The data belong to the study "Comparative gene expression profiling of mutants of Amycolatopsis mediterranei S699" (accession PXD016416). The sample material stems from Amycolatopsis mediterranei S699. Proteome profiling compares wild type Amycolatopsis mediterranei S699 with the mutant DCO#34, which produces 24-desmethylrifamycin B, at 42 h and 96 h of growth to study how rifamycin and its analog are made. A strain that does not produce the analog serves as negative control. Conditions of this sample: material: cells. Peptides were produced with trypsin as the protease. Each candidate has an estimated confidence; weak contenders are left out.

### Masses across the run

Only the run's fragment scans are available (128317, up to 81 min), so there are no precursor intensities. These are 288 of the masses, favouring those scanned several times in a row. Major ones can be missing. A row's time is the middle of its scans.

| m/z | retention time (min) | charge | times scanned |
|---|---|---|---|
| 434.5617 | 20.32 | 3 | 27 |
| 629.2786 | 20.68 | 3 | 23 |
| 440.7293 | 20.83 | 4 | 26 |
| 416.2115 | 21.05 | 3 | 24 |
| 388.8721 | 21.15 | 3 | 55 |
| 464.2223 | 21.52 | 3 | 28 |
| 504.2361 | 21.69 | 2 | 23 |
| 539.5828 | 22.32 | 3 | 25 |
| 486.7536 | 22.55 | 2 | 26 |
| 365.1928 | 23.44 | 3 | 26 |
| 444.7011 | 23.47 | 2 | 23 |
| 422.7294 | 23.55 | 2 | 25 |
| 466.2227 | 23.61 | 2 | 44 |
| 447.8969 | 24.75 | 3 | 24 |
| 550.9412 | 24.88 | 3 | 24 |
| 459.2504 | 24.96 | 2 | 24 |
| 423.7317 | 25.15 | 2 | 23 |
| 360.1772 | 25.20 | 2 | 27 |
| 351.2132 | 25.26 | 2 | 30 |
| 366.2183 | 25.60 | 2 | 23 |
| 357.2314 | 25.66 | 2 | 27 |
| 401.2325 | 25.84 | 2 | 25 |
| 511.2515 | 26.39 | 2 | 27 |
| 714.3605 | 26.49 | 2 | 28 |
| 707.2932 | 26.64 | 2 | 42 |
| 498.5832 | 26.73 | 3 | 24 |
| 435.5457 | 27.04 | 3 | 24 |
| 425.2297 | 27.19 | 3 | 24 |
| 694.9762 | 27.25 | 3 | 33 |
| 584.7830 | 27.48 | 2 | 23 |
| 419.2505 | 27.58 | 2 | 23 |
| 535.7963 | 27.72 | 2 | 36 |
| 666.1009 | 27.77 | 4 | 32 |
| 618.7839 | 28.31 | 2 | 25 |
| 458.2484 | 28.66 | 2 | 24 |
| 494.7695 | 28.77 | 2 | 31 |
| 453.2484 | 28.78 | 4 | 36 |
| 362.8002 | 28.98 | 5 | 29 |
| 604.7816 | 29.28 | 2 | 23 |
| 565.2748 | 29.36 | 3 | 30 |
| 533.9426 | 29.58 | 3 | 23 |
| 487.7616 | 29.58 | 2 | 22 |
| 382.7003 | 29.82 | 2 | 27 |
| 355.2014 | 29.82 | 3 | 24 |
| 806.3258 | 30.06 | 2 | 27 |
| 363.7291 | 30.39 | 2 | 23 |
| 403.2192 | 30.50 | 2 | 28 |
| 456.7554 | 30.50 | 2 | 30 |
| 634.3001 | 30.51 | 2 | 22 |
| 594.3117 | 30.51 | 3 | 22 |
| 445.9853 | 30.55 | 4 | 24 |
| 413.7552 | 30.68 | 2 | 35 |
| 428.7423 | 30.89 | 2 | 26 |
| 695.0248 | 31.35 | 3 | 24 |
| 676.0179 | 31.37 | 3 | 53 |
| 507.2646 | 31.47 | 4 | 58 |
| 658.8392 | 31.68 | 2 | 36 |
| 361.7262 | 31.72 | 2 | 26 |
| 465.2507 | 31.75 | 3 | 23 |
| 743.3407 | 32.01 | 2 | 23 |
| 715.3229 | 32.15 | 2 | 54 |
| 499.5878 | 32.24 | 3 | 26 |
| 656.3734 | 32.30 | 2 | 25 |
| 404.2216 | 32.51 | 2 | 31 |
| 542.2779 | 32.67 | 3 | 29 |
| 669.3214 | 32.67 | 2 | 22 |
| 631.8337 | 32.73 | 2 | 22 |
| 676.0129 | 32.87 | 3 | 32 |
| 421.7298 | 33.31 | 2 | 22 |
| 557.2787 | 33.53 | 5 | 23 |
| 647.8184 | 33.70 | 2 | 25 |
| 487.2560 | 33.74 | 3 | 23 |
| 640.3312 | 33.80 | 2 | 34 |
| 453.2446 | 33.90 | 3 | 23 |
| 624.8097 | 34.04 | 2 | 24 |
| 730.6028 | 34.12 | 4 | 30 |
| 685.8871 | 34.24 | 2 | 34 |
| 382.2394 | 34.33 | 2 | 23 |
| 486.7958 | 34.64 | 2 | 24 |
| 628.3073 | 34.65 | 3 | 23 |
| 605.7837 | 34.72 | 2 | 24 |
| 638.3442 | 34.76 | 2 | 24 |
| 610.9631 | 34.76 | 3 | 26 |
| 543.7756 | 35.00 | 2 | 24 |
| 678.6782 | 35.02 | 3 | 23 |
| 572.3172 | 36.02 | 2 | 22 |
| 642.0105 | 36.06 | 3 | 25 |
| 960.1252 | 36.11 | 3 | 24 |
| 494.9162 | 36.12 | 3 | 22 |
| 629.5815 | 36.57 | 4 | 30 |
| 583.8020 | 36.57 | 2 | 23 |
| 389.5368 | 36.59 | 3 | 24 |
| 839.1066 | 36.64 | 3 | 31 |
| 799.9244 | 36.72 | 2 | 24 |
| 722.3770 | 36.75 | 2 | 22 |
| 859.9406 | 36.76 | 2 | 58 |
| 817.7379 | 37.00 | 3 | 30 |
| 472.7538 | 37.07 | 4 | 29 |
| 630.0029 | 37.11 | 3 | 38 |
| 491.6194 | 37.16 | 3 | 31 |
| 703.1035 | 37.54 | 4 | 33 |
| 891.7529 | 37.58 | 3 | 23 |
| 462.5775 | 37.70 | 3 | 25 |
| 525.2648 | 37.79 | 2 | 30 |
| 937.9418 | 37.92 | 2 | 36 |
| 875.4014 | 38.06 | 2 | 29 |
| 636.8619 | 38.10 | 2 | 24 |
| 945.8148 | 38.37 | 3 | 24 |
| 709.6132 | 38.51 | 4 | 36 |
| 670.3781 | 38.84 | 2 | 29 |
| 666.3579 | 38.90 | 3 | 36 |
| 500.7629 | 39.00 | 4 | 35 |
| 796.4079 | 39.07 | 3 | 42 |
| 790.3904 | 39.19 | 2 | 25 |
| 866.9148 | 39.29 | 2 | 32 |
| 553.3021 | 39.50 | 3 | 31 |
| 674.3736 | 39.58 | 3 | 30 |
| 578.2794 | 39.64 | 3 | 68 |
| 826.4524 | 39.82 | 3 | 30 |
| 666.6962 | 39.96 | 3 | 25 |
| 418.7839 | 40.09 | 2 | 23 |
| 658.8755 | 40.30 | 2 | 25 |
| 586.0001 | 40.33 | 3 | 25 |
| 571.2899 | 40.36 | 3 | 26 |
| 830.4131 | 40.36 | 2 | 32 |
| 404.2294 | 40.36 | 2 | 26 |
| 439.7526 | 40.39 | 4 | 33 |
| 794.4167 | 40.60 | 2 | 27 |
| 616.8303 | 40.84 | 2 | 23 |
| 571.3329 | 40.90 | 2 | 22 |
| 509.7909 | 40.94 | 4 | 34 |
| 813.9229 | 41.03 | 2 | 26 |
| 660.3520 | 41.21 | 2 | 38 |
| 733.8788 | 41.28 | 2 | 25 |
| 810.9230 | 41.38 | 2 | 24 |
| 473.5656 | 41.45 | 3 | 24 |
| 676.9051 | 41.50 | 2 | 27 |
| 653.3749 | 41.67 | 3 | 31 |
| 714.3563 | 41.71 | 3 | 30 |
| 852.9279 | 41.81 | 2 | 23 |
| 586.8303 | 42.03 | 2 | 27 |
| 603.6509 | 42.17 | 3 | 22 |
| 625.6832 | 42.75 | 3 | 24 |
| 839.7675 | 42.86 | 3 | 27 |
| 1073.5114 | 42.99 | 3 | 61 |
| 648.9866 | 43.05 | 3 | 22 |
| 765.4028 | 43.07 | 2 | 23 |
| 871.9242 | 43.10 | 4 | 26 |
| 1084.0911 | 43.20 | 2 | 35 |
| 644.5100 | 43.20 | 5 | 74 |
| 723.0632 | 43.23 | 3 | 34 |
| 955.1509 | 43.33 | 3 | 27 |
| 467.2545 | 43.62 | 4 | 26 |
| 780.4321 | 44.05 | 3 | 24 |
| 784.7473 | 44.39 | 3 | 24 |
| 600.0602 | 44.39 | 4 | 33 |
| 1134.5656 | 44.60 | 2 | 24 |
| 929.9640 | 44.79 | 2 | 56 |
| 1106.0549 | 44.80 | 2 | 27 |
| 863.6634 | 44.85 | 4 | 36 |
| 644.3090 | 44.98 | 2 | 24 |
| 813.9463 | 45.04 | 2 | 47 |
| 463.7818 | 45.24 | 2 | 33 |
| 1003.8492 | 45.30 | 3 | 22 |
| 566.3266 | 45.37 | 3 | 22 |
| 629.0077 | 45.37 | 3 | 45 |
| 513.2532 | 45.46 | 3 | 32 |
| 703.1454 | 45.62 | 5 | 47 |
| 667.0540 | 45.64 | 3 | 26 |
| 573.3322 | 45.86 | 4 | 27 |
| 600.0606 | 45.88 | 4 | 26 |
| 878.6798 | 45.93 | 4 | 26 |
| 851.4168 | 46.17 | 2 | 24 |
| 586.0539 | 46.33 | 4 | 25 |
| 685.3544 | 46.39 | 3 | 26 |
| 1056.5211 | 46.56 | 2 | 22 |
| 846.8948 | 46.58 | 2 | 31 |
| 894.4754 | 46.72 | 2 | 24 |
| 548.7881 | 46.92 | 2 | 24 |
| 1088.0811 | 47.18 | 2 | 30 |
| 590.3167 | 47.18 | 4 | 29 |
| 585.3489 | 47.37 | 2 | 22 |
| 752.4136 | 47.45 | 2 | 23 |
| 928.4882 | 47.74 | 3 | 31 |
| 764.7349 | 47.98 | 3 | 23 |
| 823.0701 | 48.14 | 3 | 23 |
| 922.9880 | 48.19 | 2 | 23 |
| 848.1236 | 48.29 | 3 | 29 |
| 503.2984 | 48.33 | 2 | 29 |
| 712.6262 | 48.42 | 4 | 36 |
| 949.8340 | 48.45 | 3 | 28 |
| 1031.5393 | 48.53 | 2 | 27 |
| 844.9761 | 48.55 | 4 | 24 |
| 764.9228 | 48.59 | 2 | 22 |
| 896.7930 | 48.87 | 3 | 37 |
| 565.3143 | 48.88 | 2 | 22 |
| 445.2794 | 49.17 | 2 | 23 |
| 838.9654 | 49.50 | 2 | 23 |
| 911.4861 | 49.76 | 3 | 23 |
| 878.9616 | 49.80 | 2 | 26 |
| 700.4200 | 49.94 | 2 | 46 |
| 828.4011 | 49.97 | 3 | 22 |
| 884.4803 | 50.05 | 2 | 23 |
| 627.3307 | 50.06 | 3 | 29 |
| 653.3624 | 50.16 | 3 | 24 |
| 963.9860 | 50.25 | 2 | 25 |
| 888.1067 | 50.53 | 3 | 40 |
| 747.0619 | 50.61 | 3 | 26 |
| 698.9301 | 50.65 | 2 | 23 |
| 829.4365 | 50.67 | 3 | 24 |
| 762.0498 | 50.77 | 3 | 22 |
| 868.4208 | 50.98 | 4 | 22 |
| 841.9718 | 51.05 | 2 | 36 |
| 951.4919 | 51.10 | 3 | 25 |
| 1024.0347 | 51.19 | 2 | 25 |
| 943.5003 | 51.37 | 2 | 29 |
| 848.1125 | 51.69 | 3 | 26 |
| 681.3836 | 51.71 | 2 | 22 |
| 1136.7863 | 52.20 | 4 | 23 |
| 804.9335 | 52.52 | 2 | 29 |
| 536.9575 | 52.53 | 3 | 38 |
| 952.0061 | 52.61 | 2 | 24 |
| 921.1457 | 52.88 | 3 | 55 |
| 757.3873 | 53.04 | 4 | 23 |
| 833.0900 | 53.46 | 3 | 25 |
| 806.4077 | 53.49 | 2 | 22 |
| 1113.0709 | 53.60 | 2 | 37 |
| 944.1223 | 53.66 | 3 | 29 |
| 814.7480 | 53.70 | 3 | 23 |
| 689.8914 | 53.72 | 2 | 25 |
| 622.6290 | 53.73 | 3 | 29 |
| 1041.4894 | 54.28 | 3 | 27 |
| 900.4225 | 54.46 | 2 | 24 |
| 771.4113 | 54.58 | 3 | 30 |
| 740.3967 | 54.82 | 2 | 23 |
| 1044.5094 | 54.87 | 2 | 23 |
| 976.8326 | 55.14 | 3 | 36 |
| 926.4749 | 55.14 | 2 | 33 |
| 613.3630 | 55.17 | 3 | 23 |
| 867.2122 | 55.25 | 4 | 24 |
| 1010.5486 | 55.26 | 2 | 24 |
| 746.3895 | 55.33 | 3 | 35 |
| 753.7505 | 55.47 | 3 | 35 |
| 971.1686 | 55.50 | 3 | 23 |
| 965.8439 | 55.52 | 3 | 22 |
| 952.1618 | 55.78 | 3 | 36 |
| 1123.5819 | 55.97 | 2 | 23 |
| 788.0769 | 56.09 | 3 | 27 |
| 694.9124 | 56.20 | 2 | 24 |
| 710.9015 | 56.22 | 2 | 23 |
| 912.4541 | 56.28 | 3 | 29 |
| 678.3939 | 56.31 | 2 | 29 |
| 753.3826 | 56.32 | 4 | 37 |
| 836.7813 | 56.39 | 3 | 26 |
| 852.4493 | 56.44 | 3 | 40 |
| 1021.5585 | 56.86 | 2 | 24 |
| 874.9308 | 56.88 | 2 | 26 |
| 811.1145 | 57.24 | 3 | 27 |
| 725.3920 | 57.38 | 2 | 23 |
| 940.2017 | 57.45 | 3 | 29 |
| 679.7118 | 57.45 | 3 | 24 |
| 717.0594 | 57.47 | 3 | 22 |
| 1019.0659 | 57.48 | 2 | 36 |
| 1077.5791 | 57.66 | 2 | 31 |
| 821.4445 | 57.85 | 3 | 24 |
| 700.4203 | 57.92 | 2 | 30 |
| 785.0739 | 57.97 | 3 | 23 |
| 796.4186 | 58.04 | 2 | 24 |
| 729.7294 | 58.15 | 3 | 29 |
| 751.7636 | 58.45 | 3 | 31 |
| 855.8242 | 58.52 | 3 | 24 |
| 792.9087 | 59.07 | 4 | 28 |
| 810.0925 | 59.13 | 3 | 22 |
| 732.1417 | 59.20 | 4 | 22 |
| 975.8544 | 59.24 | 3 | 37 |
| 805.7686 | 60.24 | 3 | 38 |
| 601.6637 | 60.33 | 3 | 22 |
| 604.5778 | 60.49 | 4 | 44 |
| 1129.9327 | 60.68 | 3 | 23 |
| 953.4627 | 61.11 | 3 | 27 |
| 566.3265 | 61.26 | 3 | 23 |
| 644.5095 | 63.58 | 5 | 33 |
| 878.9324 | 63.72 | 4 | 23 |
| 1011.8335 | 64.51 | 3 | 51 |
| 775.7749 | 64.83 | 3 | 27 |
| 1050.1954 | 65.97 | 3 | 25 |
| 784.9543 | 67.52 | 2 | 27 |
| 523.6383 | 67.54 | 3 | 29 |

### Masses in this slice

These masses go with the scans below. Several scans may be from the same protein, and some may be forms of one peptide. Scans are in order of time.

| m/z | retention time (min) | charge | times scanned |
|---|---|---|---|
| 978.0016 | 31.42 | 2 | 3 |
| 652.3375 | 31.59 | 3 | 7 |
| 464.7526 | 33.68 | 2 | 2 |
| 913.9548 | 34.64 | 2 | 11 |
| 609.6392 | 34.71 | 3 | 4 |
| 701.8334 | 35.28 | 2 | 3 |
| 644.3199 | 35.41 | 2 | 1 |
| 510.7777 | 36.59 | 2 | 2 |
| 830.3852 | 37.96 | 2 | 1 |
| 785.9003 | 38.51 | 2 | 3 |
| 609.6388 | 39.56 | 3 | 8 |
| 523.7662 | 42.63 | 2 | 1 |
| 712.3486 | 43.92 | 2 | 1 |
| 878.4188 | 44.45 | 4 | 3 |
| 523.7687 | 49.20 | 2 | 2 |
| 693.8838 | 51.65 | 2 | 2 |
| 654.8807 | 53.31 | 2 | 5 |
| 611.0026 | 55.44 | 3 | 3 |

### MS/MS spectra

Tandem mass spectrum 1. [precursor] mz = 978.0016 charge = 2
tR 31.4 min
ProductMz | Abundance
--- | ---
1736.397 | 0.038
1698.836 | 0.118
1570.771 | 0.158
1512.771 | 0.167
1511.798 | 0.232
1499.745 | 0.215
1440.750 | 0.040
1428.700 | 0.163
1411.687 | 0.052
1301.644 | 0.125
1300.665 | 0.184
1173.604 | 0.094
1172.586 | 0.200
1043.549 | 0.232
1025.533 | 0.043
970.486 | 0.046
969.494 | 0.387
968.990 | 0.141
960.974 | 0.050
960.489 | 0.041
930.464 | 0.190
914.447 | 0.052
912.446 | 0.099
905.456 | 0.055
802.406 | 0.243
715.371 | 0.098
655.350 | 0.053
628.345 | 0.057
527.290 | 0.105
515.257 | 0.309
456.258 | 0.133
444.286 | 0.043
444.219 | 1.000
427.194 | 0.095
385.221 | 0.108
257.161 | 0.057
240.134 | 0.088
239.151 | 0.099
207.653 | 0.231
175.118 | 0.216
Call: KQQAAQQELQSSLAPGDR
Chance of being right: 0.99
Other contenders: none
From: Preprotein translocase, YajC subunit (RAM_26990, A0A9R0UAP6)
Assigned peaks: {"444.219": "y4", "969.494": "parent-NH3^2", "515.257": "y5", "802.406": "y8", "1043.549": "y10", "1511.798": "b14", "175.118": "y1", "1499.745": "y14", "1172.586": "y11", "930.464": "y9", "1300.665": "y12", "1428.700": "y13", "1570.771": "y15", "968.990": "parent-H2O^2", "456.258": "b4", "1698.836": "y16", "385.221": "b3", "527.290": "b5", "239.151": "b2-H2O", "912.446": "b8", "715.371": "y7", "427.194": "y4-NH3", "240.134": "b2-NH3", "628.345": "y6", "257.161": "b2", "905.456": "y17-NH3^2", "655.350": "b6", "1411.687": "y13-NH3", "1025.533": "b9", "1440.750": "b13"}

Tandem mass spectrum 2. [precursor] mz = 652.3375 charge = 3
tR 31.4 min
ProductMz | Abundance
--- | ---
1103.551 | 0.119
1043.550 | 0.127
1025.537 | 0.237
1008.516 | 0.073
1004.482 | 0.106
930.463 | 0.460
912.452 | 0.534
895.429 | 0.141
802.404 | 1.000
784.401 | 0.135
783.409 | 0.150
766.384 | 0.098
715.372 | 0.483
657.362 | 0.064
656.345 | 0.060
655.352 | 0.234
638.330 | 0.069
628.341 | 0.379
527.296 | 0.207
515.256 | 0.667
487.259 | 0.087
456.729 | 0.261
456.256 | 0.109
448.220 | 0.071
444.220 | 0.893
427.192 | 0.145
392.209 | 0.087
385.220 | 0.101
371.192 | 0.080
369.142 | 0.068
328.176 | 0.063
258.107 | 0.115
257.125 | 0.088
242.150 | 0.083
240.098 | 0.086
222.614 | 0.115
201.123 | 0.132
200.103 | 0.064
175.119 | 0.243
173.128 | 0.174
Same neutral mass as scan 1, at another charge and at about the same time. The peaks in common include scan 1's y1, y4, y5, y6, y7, y8, y9 and y10.
Call: KQQAAQQELQSSLAPGDR
Chance of being right: 0.99
Other contenders: none
From: Preprotein translocase, YajC subunit (RAM_26990, A0A9R0UAP6)
Assigned peaks: {"802.404": "y8", "444.220": "y4", "515.256": "y5", "912.452": "b8", "715.372": "y7", "930.463": "y9", "628.341": "y6", "456.729": "b8^2", "175.119": "y1", "1025.537": "b9", "655.352": "b6", "527.296": "b5", "173.128": "internal-SL-CO", "783.409": "b7", "427.192": "y4-NH3", "895.429": "b8-NH3", "784.401": "y8-H2O", "201.123": "internal-SL", "1043.550": "y10", "222.614": "y4^2", "258.107": "internal-QE", "456.256": "b4", "385.220": "b3", "766.384": "b7-NH3", "257.125": "internal-QQ", "392.209": "b7^2", "240.098": "internal-QE-H2O", "242.150": "internal-LQ", "371.192": "internal-QEL", "1008.516": "b9-NH3", "448.220": "b8-NH3^2", "638.330": "b6-NH3", "200.103": "internal-QA", "328.176": "b6^2"}

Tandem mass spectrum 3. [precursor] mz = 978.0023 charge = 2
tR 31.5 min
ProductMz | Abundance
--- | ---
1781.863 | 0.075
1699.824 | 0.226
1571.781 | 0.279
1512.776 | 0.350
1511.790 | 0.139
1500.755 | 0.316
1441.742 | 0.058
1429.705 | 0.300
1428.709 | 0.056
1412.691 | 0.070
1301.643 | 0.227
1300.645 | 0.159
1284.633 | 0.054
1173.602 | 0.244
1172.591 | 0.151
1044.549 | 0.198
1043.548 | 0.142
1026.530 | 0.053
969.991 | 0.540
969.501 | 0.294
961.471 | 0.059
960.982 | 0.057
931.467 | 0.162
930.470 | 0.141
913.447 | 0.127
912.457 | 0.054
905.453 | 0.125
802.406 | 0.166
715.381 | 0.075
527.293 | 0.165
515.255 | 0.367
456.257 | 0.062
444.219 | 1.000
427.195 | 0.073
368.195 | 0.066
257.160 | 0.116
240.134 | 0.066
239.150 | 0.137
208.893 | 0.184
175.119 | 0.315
The same neutral mass as scan 2, in a different charge state and at about the same time. The peaks in common include that scan's b8, y1, y4, y5, y7, y8, y9 and y10.
Call: KQQAAQQELQSSLAPGDR
Chance of being right: 0.99
Other contenders: none
From: Preprotein translocase, YajC subunit (RAM_26990, A0A9R0UAP6)
Assigned peaks: {"444.219": "y4", "515.255": "y5", "175.119": "y1", "969.501": "parent-NH3^2", "1301.643": "y12 13C", "802.406": "y8", "527.293": "b5", "931.467": "y9 13C", "1300.645": "y12", "1172.591": "y11", "1043.548": "y10", "930.470": "y9", "1511.790": "b14", "239.150": "b2-H2O", "913.447": "y9-NH3", "905.453": "y17-NH3^2", "257.160": "b2", "715.381": "y7", "427.195": "y4-NH3", "368.195": "b3-NH3", "240.134": "b2-NH3", "456.257": "b4", "1428.709": "y13", "912.457": "b8", "1026.530": "y10-NH3"}

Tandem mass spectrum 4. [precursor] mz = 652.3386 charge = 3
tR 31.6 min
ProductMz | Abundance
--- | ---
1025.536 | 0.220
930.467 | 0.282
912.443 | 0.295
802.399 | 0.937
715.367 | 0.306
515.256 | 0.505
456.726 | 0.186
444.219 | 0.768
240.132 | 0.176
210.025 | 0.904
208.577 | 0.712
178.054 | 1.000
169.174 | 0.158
The same precursor as scan 2 and at about the same time. Recurring here: scan 2's b8, b8^2, b9, y4, y5, y7, y8 and y9.
Call: KQQAAQQELQSSLAPGDR
Chance of being right: 0.90
Other contenders: none
From: Preprotein translocase, YajC subunit (RAM_26990, A0A9R0UAP6)
Assigned peaks: {"802.399": "y8", "444.219": "y4", "515.256": "y5", "715.367": "y7", "912.443": "b8", "930.467": "y9", "1025.536": "b9", "456.726": "b8^2", "240.132": "b2-NH3"}

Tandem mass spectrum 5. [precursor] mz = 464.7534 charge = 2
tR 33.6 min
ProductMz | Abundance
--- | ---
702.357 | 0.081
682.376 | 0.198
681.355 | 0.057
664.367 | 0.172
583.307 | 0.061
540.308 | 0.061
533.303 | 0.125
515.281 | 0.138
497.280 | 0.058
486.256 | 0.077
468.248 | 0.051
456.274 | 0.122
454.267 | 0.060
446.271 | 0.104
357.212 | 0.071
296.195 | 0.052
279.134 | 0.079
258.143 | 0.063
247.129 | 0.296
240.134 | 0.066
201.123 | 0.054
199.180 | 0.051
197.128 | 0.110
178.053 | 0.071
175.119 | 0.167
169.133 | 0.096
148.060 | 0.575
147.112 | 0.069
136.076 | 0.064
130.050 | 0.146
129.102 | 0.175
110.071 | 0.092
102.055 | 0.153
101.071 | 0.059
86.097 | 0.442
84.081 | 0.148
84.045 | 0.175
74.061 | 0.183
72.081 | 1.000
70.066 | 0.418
Call: EKVEPVVE
Chance of being right: 0.98
Other contenders: none
From: Preprotein translocase, YajC subunit (RAM_26990, A0A9R0UAP6)
Assigned peaks: {"72.081": "imm(V)", "148.060": "y1", "70.066": "imm(P)", "247.129": "y2", "682.376": "b6", "84.045": "imm(E-H2O)", "664.367": "b6-H2O", "102.055": "a1", "84.081": "imm(K-NH3)", "130.050": "y1-H2O", "197.128": "internal-PV", "169.133": "internal-PV-CO", "486.256": "b4", "357.212": "b3", "240.134": "b2-H2O", "258.143": "b2", "583.307": "b5", "454.267": "internal-KVEP", "296.195": "internal-PVV", "468.248": "b4-H2O"}

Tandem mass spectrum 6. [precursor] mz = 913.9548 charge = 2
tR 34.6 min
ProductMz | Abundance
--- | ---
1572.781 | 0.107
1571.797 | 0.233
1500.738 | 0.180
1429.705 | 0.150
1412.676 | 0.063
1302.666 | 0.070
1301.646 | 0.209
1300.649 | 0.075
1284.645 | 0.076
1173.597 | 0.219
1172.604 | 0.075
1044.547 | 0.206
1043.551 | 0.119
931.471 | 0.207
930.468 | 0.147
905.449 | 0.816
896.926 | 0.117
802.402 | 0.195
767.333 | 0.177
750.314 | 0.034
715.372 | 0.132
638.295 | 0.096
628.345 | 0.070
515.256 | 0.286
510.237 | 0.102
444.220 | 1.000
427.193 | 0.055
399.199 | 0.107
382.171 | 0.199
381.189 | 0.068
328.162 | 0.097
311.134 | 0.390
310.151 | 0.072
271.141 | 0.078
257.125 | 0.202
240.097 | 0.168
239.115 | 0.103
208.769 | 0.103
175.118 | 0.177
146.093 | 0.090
Against scan 1, the neutral mass is about 128.09 Da lighter. Shared peaks include that scan's y5, y6, y7, y8, y9, y10, y11 and y12. Shifted by that mass: scan 1's b3 to 257.125 (b2 here), b4 to 328.162 (b3 here), b5 to 399.199 (b4 here).
Call: QQAAQQELQSSLAPGDR
Chance of being right: 0.99
Other contenders: none
From: Preprotein translocase, YajC subunit (RAM_26990, A0A9R0UAP6)
Assigned peaks: {"444.220": "y4", "905.449": "parent-NH3^2", "311.134": "b3-NH3", "515.256": "y5", "257.125": "b2", "382.171": "b4-NH3", "802.402": "y8", "175.118": "y1", "767.333": "b7-NH3", "240.097": "b2-NH3", "930.468": "y9", "715.372": "y7", "1043.551": "y10", "399.199": "b4", "239.115": "b2-H2O", "510.237": "b5-NH3", "328.162": "b3", "638.295": "b6-NH3", "271.141": "internal-QAA", "1172.604": "y11", "1300.649": "y12", "310.151": "b3-H2O", "628.345": "y6", "381.189": "b4-H2O", "427.193": "y4-NH3"}

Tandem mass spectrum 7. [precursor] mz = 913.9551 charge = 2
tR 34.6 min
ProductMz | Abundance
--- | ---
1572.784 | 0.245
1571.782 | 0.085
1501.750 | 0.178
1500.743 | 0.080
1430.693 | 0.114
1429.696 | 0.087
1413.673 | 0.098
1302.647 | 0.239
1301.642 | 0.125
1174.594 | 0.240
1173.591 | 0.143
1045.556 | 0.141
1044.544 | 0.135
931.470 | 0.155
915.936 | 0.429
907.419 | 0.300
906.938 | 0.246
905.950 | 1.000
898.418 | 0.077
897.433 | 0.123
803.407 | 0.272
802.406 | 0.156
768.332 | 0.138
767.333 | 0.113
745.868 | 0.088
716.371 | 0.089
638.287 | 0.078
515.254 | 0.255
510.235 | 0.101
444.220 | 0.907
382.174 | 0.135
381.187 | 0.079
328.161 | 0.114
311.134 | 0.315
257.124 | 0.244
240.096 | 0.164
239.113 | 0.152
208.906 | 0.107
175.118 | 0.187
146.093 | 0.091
The same precursor as scan 6 and at about the same time. Shared peaks include that scan's b2, b3, y1, y4, y5 and y8.
Call: QQAAQQELQSSLAPGDR
Chance of being right: 0.90
Other contenders: none
From: Preprotein translocase, YajC subunit (RAM_26990, A0A9R0UAP6)
Assigned peaks: {"444.220": "y4", "311.134": "b3-NH3", "515.254": "y5", "257.124": "b2", "175.118": "y1", "240.096": "b2-NH3", "802.406": "y8", "239.113": "b2-H2O", "382.174": "b4-NH3", "897.433": "b8", "328.161": "b3", "767.333": "b7-NH3", "510.235": "b5-NH3", "381.187": "b4-H2O", "638.287": "b6-NH3"}

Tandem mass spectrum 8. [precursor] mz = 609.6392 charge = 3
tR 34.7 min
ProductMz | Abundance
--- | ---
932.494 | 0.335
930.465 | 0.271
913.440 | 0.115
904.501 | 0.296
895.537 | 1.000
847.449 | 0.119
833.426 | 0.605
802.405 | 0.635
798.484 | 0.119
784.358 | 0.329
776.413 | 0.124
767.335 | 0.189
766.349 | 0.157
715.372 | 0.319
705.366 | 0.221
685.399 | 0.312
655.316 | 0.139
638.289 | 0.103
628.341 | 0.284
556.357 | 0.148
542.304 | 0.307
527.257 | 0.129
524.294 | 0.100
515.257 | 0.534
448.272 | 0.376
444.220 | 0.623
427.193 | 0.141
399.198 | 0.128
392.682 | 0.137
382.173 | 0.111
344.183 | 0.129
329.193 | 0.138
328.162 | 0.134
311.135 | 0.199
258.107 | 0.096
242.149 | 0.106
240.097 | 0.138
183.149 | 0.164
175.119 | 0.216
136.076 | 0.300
Same neutral mass as scan 7, at another charge and at about the same time. The peaks in common include scan 7's b3, y1, y4, y5 and y8.
Call: QQAAQQELQSSLAPGDR
Chance of being right: 0.99
Other contenders: none
From: Preprotein translocase, YajC subunit (RAM_26990, A0A9R0UAP6)
Assigned peaks: {"802.405": "y8", "444.220": "y4", "515.257": "y5", "784.358": "b7", "715.372": "y7", "628.341": "y6", "930.465": "y9", "175.119": "y1", "311.135": "b3-NH3", "767.335": "b7-NH3", "766.349": "b7-H2O", "427.193": "y4-NH3", "655.316": "b6", "240.097": "b2-NH3", "328.162": "b3", "527.257": "b5", "399.198": "b4", "913.440": "y9-NH3", "382.173": "b4-NH3", "242.149": "internal-LQ", "638.289": "b6-NH3", "258.107": "internal-QE"}
Another precursor seems to contribute: RVGGATYQVPIEVKPGR (3+), giving y3 329.193, b6 542.304, y5 556.357, y6 685.399, b7 705.366, y7 798.484, b8 833.426, y8 895.537, b9 932.494

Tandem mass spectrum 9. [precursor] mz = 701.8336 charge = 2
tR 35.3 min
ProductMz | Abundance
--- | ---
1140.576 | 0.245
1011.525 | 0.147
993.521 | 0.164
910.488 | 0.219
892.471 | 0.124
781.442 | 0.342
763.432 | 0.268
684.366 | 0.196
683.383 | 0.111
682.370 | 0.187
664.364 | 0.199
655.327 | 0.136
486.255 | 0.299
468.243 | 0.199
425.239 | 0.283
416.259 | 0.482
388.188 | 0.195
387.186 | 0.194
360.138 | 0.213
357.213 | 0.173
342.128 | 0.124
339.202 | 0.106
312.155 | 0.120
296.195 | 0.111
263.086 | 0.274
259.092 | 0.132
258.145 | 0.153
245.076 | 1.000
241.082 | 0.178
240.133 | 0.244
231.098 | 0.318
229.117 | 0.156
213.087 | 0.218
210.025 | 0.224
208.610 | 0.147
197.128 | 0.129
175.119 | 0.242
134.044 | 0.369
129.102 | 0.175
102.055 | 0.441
Relative to scan 5, this peptide measures about 474.16 Da heavier. Shared peaks include that scan's b2, b3, b4 and b6.
Call: EKVEPVVETEED
Chance of being right: 0.99
Other contenders: none
From: Preprotein translocase, YajC subunit (RAM_26990, A0A9R0UAP6)
Assigned peaks: {"245.076": "y2-H2O", "102.055": "a1", "134.044": "y1", "781.442": "b7", "231.098": "internal-ET", "486.255": "b4", "425.239": "internal-VEPV", "263.086": "y2", "763.432": "b7-H2O", "1140.576": "b10", "240.133": "b2-H2O", "910.488": "b8", "213.087": "internal-ET-H2O", "360.138": "internal-ETE", "664.364": "b6-H2O", "468.243": "b4-H2O", "682.370": "b6", "241.082": "internal-EE-H2O", "357.213": "b3", "993.521": "b9-H2O", "229.117": "internal-VE", "258.145": "b2", "1011.525": "b9", "655.327": "internal-PVVETE", "259.092": "internal-EE", "197.128": "internal-PV", "892.471": "b8-H2O", "342.128": "internal-ETE-H2O", "296.195": "internal-PVV", "339.202": "b3-H2O"}

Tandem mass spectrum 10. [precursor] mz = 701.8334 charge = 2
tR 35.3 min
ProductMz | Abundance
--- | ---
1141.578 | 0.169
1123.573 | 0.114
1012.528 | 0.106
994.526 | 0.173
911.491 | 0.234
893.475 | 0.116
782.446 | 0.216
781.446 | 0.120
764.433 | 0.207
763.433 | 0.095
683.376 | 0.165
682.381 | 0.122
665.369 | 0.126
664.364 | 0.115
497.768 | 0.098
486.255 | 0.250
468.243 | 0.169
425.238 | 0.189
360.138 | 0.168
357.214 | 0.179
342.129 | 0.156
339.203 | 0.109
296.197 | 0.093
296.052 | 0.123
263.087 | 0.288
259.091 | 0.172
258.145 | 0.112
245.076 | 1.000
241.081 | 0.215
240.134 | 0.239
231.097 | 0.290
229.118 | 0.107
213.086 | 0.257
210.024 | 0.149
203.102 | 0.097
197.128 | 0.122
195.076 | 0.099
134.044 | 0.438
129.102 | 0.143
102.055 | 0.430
Same precursor as scan 9 and at about the same time. Shared peaks include scan 9's b2, b3, b4, b6, b7, y1 and y2.
Call: EKVEPVVETEED
Chance of being right: 0.99
Other contenders: none
From: Preprotein translocase, YajC subunit (RAM_26990, A0A9R0UAP6)
Assigned peaks: {"245.076": "y2-H2O", "134.044": "y1", "102.055": "a1", "231.097": "internal-ET", "263.087": "y2", "213.086": "internal-ET-H2O", "486.255": "b4", "240.134": "b2-H2O", "241.081": "internal-EE-H2O", "764.433": "b7-NH3", "425.238": "internal-VEPV", "357.214": "b3", "994.526": "b9-NH3", "259.091": "internal-EE", "468.243": "b4-H2O", "360.138": "internal-ETE", "342.129": "internal-ETE-H2O", "682.381": "b6", "197.128": "internal-PV", "781.446": "b7", "893.475": "b8-NH3", "664.364": "b6-H2O", "1123.573": "b10-NH3", "258.145": "b2", "339.203": "b3-H2O", "229.118": "internal-VE", "497.768": "b9-NH3^2", "203.102": "internal-ET-CO", "763.433": "b7-H2O", "296.197": "internal-PVV"}

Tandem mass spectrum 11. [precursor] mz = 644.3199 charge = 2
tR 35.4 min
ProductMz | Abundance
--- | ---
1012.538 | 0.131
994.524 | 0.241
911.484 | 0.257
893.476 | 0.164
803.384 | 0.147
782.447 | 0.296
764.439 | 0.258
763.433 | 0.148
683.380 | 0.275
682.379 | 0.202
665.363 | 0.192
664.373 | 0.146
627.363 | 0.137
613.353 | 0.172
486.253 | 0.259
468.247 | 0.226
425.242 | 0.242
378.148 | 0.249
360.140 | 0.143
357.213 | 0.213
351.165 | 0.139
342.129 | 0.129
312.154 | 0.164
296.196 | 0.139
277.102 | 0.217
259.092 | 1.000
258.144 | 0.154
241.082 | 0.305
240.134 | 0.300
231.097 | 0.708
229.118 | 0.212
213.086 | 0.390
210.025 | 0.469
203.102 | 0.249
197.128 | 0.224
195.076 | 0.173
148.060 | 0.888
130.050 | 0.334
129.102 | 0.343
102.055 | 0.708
Relative to scan 10, the neutral mass is about 115.03 Da lighter. Recurring here: scan 10's b2, b3, b4 and b6. Shifted by that mass: that scan's y2 to 148.060 (y1 here).
Call: EKVEPVVETEE
Chance of being right: 0.99
Other contenders: none
From: Preprotein translocase, YajC subunit (RAM_26990, A0A9R0UAP6)
Assigned peaks: {"259.092": "y2-H2O", "148.060": "y1", "231.097": "internal-ET", "102.055": "a1", "213.086": "internal-ET-H2O", "130.050": "y1-H2O", "240.134": "b2-H2O", "486.253": "b4", "203.102": "internal-ET-CO", "378.148": "y3", "425.242": "internal-VEPV", "468.247": "b4-H2O", "197.128": "internal-PV", "277.102": "y2", "357.213": "b3", "229.118": "internal-VE", "682.379": "b6", "258.144": "b2", "763.433": "b7-H2O", "664.373": "b6-H2O", "360.140": "y3-H2O", "296.196": "internal-PVV"}

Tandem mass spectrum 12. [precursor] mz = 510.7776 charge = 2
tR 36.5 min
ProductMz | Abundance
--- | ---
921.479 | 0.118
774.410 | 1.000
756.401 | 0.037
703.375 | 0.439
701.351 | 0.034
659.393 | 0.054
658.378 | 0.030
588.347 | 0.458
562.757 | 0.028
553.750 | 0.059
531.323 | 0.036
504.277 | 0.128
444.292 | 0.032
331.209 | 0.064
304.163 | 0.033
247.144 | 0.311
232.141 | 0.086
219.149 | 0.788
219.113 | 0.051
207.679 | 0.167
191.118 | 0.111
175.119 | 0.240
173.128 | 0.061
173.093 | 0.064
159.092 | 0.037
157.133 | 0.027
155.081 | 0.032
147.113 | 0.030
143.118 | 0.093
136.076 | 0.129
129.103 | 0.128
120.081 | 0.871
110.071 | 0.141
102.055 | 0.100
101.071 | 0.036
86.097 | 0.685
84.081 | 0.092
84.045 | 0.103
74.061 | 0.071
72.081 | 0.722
Call: VFADGSLVGR
Chance of being right: 0.99
Other contenders: none
From: Amidohydrolase (RAM_43115, A0A9R0P6E6)
Assigned peaks: {"774.410": "y8", "120.081": "imm(F)", "219.149": "a2", "72.081": "imm(V)", "86.097": "imm(L/I)", "588.347": "y6", "703.375": "y7", "247.144": "b2", "175.119": "y1", "921.479": "y9", "191.118": "internal-FA-CO", "232.141": "y2", "331.209": "y3", "219.113": "internal-FA", "756.401": "y8-H2O", "531.323": "y5", "444.292": "y4"}

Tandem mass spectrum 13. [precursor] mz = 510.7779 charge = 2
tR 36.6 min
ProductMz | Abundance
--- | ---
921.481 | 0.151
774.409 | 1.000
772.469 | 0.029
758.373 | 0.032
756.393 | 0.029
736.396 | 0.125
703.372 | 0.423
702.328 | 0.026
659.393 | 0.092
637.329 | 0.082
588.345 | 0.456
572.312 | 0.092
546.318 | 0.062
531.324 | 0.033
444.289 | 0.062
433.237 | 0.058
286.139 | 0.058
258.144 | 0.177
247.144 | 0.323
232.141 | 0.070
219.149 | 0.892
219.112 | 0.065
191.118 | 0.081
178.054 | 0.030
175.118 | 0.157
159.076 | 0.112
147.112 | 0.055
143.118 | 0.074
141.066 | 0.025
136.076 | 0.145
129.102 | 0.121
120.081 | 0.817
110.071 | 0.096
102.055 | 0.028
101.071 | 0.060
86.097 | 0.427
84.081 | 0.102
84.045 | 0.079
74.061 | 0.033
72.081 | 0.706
The same precursor as scan 12 and at about the same time. The peaks in common include that scan's y1, y2, y4, y5, y6, y7, y8 and y9.
Call: VFADGSLVGR
Chance of being right: 0.99
Other contenders: none
From: Amidohydrolase (RAM_43115, A0A9R0P6E6)
Assigned peaks: {"774.409": "y8", "219.149": "a2", "120.081": "imm(F)", "72.081": "imm(V)", "588.345": "y6", "86.097": "imm(L/I)", "703.372": "y7", "247.144": "b2", "258.144": "internal-GSL", "175.118": "y1", "921.481": "y9", "191.118": "internal-FA-CO", "232.141": "y2", "219.112": "internal-FA", "444.289": "y4", "531.324": "y5", "756.393": "y8-H2O"}

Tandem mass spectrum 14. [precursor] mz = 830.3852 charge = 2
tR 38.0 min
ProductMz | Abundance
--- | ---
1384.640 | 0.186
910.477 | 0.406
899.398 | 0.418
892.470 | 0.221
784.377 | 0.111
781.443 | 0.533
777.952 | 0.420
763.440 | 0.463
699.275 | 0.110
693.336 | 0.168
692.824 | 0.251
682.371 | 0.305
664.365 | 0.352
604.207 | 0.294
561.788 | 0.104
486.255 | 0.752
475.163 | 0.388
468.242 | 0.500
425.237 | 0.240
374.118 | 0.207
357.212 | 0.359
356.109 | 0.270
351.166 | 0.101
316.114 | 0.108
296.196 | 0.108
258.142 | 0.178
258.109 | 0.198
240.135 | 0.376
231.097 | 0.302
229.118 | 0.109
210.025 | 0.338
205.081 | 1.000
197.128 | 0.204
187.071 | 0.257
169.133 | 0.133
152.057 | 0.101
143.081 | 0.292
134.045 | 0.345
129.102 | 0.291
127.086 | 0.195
Compared with scan 9, the neutral mass is about 257.10 Da heavier. Shared peaks include that scan's b2, b3, b4, b6, b7, b8 and y1.
Call: EKVEPVVETEEDAAD
Chance of being right: 0.99
Other contenders: none
From: Preprotein translocase, YajC subunit (RAM_26990, A0A9R0UAP6)
Assigned peaks: {"205.081": "y2", "486.255": "b4", "781.443": "b7", "468.242": "b4-H2O", "763.440": "b7-H2O", "910.477": "b8", "475.163": "internal-TEED", "240.135": "b2-H2O", "357.212": "b3", "664.365": "b6-H2O", "134.045": "y1", "682.371": "b6", "231.097": "internal-ET", "143.081": "internal-AA", "356.109": "internal-EED-H2O", "187.071": "y2-H2O", "692.824": "b12^2", "425.237": "internal-VEPV", "892.470": "b8-H2O", "374.118": "internal-EED", "197.128": "internal-PV", "258.109": "y3-H2O", "1384.640": "b12", "258.142": "b2", "169.133": "internal-PV-CO", "229.118": "internal-VE", "296.196": "internal-PVV", "316.114": "internal-EDA", "561.788": "b10-H2O^2"}

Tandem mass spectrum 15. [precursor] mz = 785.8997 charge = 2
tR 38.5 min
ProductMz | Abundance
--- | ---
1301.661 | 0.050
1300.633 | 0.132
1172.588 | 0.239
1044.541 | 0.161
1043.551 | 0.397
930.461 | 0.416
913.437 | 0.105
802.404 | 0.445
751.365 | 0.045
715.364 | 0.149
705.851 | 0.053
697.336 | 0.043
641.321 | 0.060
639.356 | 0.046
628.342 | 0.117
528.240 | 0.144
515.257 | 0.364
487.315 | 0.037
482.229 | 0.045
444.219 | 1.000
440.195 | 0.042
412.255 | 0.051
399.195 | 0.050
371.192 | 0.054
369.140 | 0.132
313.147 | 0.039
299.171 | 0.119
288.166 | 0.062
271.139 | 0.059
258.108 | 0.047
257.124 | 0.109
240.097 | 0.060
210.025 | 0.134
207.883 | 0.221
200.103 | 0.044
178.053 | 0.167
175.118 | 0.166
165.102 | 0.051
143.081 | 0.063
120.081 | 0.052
Relative to scan 6, this peptide measures about 256.11 Da lighter. Shared peaks include that scan's y5, y6, y7, y8, y9, y10, y11 and y12.
Call: AAQQELQSSLAPGDR
Chance of being right: 0.90
Other contenders: none
From: Preprotein translocase, YajC subunit (RAM_26990, A0A9R0UAP6)
Assigned peaks: {"444.219": "y4", "802.404": "y8", "930.461": "y9", "1043.551": "y10", "515.257": "y5", "1172.588": "y11", "175.118": "y1", "715.364": "y7", "528.240": "b5", "1300.633": "y12", "628.342": "y6", "257.124": "internal-QQ", "913.437": "y9-NH3", "143.081": "b2", "240.097": "internal-QE-H2O", "641.321": "b6", "271.139": "b3", "371.192": "internal-QEL", "705.851": "y13-H2O^2", "399.195": "b4", "258.108": "internal-QE", "751.365": "b7-H2O", "200.103": "internal-AQ"}

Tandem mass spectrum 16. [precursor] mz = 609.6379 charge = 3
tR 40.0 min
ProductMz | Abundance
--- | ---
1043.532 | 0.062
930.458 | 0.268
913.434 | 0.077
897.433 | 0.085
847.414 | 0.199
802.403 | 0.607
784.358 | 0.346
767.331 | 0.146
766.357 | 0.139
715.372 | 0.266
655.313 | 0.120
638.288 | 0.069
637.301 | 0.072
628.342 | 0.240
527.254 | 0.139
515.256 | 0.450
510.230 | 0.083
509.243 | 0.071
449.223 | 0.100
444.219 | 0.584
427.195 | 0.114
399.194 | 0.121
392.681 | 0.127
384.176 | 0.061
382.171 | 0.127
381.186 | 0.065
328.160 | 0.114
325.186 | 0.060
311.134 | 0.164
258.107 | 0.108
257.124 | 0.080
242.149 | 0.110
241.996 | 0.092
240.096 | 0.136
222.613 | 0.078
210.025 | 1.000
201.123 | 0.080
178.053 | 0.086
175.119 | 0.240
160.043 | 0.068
The same neutral mass as scan 6, in a different charge state, but 5 min later. Shared peaks include that scan's y1, y4, y5, y6, y7, y8, y9 and y10.
Call: QQAAQQELQSSLAPGDR
Chance of being right: 0.99
Other contenders: none
From: Preprotein translocase, YajC subunit (RAM_26990, A0A9R0UAP6)
Assigned peaks: {"802.403": "y8", "444.219": "y4", "515.256": "y5", "784.358": "b7", "930.458": "y9", "715.372": "y7", "175.119": "y1", "628.342": "y6", "311.134": "b3-NH3", "767.331": "b7-NH3", "527.254": "b5", "240.096": "b2-NH3", "382.171": "b4-NH3", "399.194": "b4", "655.313": "b6", "427.195": "y4-NH3", "328.160": "b3", "242.149": "internal-LQ", "258.107": "internal-QE", "897.433": "b8", "510.230": "b5-NH3", "257.124": "b2", "201.123": "internal-SL", "222.613": "y4^2", "913.434": "y9-NH3", "637.301": "b6-H2O", "509.243": "b5-H2O", "638.288": "b6-NH3", "381.186": "b4-H2O", "1043.532": "y10"}

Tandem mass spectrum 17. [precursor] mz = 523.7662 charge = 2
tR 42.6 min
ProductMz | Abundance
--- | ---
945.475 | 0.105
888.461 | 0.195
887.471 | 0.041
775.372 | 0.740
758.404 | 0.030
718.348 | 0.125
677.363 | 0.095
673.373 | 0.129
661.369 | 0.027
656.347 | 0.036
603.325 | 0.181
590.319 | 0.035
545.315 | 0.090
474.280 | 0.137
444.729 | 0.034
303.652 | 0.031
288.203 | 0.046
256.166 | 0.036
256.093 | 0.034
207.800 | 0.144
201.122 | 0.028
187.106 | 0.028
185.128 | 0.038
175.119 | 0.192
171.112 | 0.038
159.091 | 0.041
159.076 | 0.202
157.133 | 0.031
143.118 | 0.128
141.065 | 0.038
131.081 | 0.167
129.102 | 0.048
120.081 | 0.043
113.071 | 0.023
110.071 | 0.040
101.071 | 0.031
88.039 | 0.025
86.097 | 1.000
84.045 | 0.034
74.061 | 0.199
Call: TGLGDEWLR
Chance of being right: 0.99
Other contenders: none
From: Amidohydrolase (RAM_43115, A0A9R0P6E6)
Assigned peaks: {"86.097": "imm(L/I)", "775.372": "y6", "159.076": "b2", "74.061": "a1", "888.461": "y7", "175.119": "y1", "603.325": "y4", "131.081": "a2", "474.280": "y3", "143.118": "internal-GL-CO", "718.348": "y5", "945.475": "y8", "288.203": "y2", "159.091": "imm(W)", "141.065": "b2-H2O", "171.112": "internal-GL", "84.045": "imm(E-H2O)", "444.729": "y7^2", "88.039": "imm(D)"}

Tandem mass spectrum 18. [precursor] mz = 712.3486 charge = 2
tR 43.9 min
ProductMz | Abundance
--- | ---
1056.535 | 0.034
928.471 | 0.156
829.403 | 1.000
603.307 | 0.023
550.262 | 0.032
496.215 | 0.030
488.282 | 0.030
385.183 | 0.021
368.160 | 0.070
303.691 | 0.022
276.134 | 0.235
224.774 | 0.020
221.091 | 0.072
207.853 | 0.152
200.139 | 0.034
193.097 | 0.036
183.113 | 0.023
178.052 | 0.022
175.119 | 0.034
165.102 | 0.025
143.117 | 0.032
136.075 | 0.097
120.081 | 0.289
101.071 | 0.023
Call: GYFQVPEDELAR
Chance of being right: 0.99
Other contenders: none
From: Amidohydrolase (RAM_43115, A0A9R0P6E6)
Assigned peaks: {"829.403": "y7", "120.081": "imm(F)", "276.134": "internal-FQ", "928.471": "y8", "136.075": "imm(Y)", "221.091": "b2", "368.160": "b3", "193.097": "a2", "175.119": "y1", "1056.535": "y9", "496.215": "b4", "488.282": "y4", "101.071": "imm(Q)", "603.307": "y5"}

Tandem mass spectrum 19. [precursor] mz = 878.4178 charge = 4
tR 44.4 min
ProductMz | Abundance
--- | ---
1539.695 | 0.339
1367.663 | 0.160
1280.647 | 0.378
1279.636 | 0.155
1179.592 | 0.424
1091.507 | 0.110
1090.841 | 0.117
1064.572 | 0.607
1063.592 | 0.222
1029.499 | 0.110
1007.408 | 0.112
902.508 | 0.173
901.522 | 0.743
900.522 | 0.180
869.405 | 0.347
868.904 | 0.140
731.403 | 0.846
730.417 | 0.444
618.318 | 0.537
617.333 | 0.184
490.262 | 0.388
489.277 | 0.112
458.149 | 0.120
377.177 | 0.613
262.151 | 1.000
Call: no peptide assigned
Seems to contain ions of: NTDGSTDYGILQINSR (2+), giving y2 262.151, y4 489.277, y5 617.333, y6 730.417, y8 900.522, y9 1063.592

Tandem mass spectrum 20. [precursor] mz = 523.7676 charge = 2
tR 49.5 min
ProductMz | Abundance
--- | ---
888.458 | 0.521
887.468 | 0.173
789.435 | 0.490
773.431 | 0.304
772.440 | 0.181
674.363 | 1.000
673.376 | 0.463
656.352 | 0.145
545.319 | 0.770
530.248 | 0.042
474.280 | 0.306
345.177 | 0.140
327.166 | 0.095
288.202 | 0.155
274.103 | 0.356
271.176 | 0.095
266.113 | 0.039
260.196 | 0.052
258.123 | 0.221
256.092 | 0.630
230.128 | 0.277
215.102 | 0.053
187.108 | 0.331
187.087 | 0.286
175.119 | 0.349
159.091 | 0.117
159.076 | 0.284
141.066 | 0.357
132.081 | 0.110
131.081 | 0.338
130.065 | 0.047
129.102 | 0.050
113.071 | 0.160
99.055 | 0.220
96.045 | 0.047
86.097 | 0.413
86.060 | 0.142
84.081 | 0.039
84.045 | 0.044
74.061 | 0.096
Same precursor as scan 17, but 7 min later. The peaks in common include that scan's b2, y1, y2, y3 and y7.
Call: TGLGDEWLR
Chance of being right: 0.95
Other contenders: none
From: Amidohydrolase (RAM_43115, A0A9R0P6E6)
Assigned peaks: {"888.458": "y7", "86.097": "imm(L/I)", "141.066": "b2-H2O", "175.119": "y1", "131.081": "a2", "474.280": "y3", "159.076": "b2", "288.202": "y2", "159.091": "imm(W)", "74.061": "a1", "271.176": "y2-NH3", "84.045": "imm(E-H2O)"}
Another precursor seems to contribute: GTDVQAWIR (2+), giving b3 274.103, y4 545.319, y5 673.376, y6 772.440, y7 887.468

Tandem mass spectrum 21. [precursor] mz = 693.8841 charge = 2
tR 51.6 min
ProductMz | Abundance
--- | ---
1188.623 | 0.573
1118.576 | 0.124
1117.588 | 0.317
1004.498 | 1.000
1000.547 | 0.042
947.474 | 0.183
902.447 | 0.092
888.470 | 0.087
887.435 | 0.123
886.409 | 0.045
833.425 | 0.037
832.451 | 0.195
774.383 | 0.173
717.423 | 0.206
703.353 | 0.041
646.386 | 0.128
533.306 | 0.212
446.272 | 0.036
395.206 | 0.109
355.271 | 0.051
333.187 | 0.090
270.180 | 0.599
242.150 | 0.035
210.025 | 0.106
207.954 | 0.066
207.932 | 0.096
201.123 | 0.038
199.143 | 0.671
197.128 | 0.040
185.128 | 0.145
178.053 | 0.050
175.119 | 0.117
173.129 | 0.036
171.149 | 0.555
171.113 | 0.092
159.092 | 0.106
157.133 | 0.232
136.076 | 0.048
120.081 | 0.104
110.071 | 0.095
Call: VVALGDDALSLSAR
Chance of being right: 0.99
Other contenders: none
From: Amidohydrolase (RAM_43115, A0A9R0P6E6)
Assigned peaks: {"1004.498": "y10", "199.143": "b2", "270.180": "b3", "1188.623": "y12", "171.149": "a2", "1117.588": "y11", "157.133": "internal-AL-CO", "533.306": "y5", "717.423": "y7", "832.451": "y8", "947.474": "y9", "185.128": "internal-AL", "646.386": "y6", "175.119": "y1", "171.113": "internal-VA", "333.187": "y3", "201.123": "internal-LS", "173.129": "internal-LS-CO", "446.272": "y4", "242.150": "internal-ALG"}

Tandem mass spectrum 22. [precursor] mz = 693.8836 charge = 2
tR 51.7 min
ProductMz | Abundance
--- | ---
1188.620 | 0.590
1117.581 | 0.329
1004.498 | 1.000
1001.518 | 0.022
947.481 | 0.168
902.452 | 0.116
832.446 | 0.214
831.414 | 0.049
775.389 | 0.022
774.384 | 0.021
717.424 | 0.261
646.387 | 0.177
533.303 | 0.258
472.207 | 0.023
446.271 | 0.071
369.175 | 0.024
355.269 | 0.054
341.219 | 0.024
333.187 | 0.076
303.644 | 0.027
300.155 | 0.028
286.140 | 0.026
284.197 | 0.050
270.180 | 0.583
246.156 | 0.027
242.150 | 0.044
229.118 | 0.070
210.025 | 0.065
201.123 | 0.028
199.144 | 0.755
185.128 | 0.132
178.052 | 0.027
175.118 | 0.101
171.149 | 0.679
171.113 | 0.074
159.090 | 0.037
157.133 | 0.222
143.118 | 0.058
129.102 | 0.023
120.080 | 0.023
The same precursor as scan 21 and at about the same time. Recurring here: scan 21's y5, y6, y7, y8, y9, y10, y11 and y12.
Call: VVALGDDALSLSAR
Chance of being right: 0.99
Other contenders: none
From: Amidohydrolase (RAM_43115, A0A9R0P6E6)
Assigned peaks: {"1004.498": "y10", "199.144": "b2", "171.149": "a2", "1188.620": "y12", "270.180": "b3", "1117.581": "y11", "717.424": "y7", "533.303": "y5", "157.133": "internal-AL-CO", "832.446": "y8", "646.387": "y6", "947.481": "y9", "185.128": "internal-AL", "175.118": "y1", "333.187": "y3", "171.113": "internal-VA", "446.271": "y4", "143.118": "internal-VA-CO", "284.197": "internal-VAL", "242.150": "internal-ALG", "300.155": "internal-DAL", "201.123": "internal-LS", "246.156": "y2", "286.140": "internal-LGD", "341.219": "internal-VALG"}

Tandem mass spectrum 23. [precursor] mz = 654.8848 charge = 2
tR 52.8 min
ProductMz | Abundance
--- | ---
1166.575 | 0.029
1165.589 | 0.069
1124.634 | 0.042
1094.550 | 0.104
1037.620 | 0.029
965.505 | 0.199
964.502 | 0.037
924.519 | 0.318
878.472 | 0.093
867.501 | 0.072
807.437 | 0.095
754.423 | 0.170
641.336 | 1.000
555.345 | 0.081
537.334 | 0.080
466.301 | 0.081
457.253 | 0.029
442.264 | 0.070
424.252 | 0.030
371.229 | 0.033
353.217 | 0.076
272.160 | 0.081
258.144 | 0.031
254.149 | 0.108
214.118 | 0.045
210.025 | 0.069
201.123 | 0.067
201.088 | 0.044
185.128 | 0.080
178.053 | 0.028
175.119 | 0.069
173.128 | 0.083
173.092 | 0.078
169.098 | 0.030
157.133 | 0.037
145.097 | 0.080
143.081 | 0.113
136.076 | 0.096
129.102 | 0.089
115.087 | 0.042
Call: LASLGLIPSPQGR
Chance of being right: 0.99
Other contenders: none
From: Amidohydrolase (RAM_43115, A0A9R0P6E6)
Assigned peaks: {"641.336": "y6", "924.519": "y9", "754.423": "y7", "254.149": "b3-H2O", "173.128": "internal-SL-CO", "272.160": "b3", "555.345": "b6", "537.334": "b6-H2O", "185.128": "b2", "867.501": "y8", "442.264": "b5", "175.119": "y1", "201.123": "internal-SL", "1124.634": "y11", "157.133": "a2", "371.229": "internal-SLGL", "258.144": "internal-SLG", "424.252": "b5-H2O", "1037.620": "y10", "457.253": "y4"}

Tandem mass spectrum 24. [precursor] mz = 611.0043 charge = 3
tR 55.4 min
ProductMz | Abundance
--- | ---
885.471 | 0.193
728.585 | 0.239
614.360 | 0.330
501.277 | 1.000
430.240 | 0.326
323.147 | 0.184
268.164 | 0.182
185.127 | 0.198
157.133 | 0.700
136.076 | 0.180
Call: AITVVLDAYEAALAASPR
Chance of being right: 0.90
Other contenders: none
From: Amidohydrolase (RAM_43115, A0A9R0P6E6)
Assigned peaks: {"501.277": "y5", "157.133": "a2", "614.360": "y6", "430.240": "y4", "185.127": "b2", "885.471": "y9", "268.164": "b3-H2O", "136.076": "imm(Y)"}

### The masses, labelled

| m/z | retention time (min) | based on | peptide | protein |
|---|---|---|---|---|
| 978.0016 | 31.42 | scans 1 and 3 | KQQAAQQELQSSLAPGDR | Preprotein translocase, YajC subunit (A0A9R0UAP6) |
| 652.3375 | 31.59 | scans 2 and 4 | KQQAAQQELQSSLAPGDR | Preprotein translocase, YajC subunit (A0A9R0UAP6) |
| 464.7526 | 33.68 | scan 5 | EKVEPVVE | Preprotein translocase, YajC subunit (A0A9R0UAP6) |
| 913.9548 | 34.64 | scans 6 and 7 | QQAAQQELQSSLAPGDR | Preprotein translocase, YajC subunit (A0A9R0UAP6) |
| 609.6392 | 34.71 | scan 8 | QQAAQQELQSSLAPGDR | Preprotein translocase, YajC subunit (A0A9R0UAP6) |
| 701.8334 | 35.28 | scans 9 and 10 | EKVEPVVETEED | Preprotein translocase, YajC subunit (A0A9R0UAP6) |
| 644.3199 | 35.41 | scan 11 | EKVEPVVETEE | Preprotein translocase, YajC subunit (A0A9R0UAP6) |
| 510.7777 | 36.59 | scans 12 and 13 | VFADGSLVGR | Amidohydrolase (A0A9R0P6E6) |
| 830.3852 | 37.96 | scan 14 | EKVEPVVETEEDAAD | Preprotein translocase, YajC subunit (A0A9R0UAP6) |
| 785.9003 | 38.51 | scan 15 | AAQQELQSSLAPGDR | Preprotein translocase, YajC subunit (A0A9R0UAP6) |
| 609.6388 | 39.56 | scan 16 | QQAAQQELQSSLAPGDR | Preprotein translocase, YajC subunit (A0A9R0UAP6) |
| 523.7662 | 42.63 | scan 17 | TGLGDEWLR | Amidohydrolase (A0A9R0P6E6) |
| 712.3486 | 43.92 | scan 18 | GYFQVPEDELAR | Amidohydrolase (A0A9R0P6E6) |
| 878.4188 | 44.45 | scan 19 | unlabelled | - |
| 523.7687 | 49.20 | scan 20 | TGLGDEWLR | Amidohydrolase (A0A9R0P6E6) |
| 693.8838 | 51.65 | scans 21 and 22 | VVALGDDALSLSAR | Amidohydrolase (A0A9R0P6E6) |
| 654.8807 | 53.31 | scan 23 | LASLGLIPSPQGR | Amidohydrolase (A0A9R0P6E6) |
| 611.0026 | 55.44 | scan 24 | AITVVLDAYEAALAASPR | Amidohydrolase (A0A9R0P6E6) |

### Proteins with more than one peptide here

- Scans 1, 2, 3, 4, 5, 6, 7, 8, 9, 10, 11, 14, 15 and 16: 7 peptides of Preprotein translocase, YajC subunit (RAM_26990, A0A9R0UAP6). These scans cover residues 23-40 and 79-93 of its 131 residues.
- Scans 12, 13, 17, 18, 20, 21, 22, 23 and 24: 6 peptides of Amidohydrolase (RAM_43115, A0A9R0P6E6). These scans cover residues 29-42, 271-279, 285-294, 310-321, 342-359 and 380-392 of its 533 residues.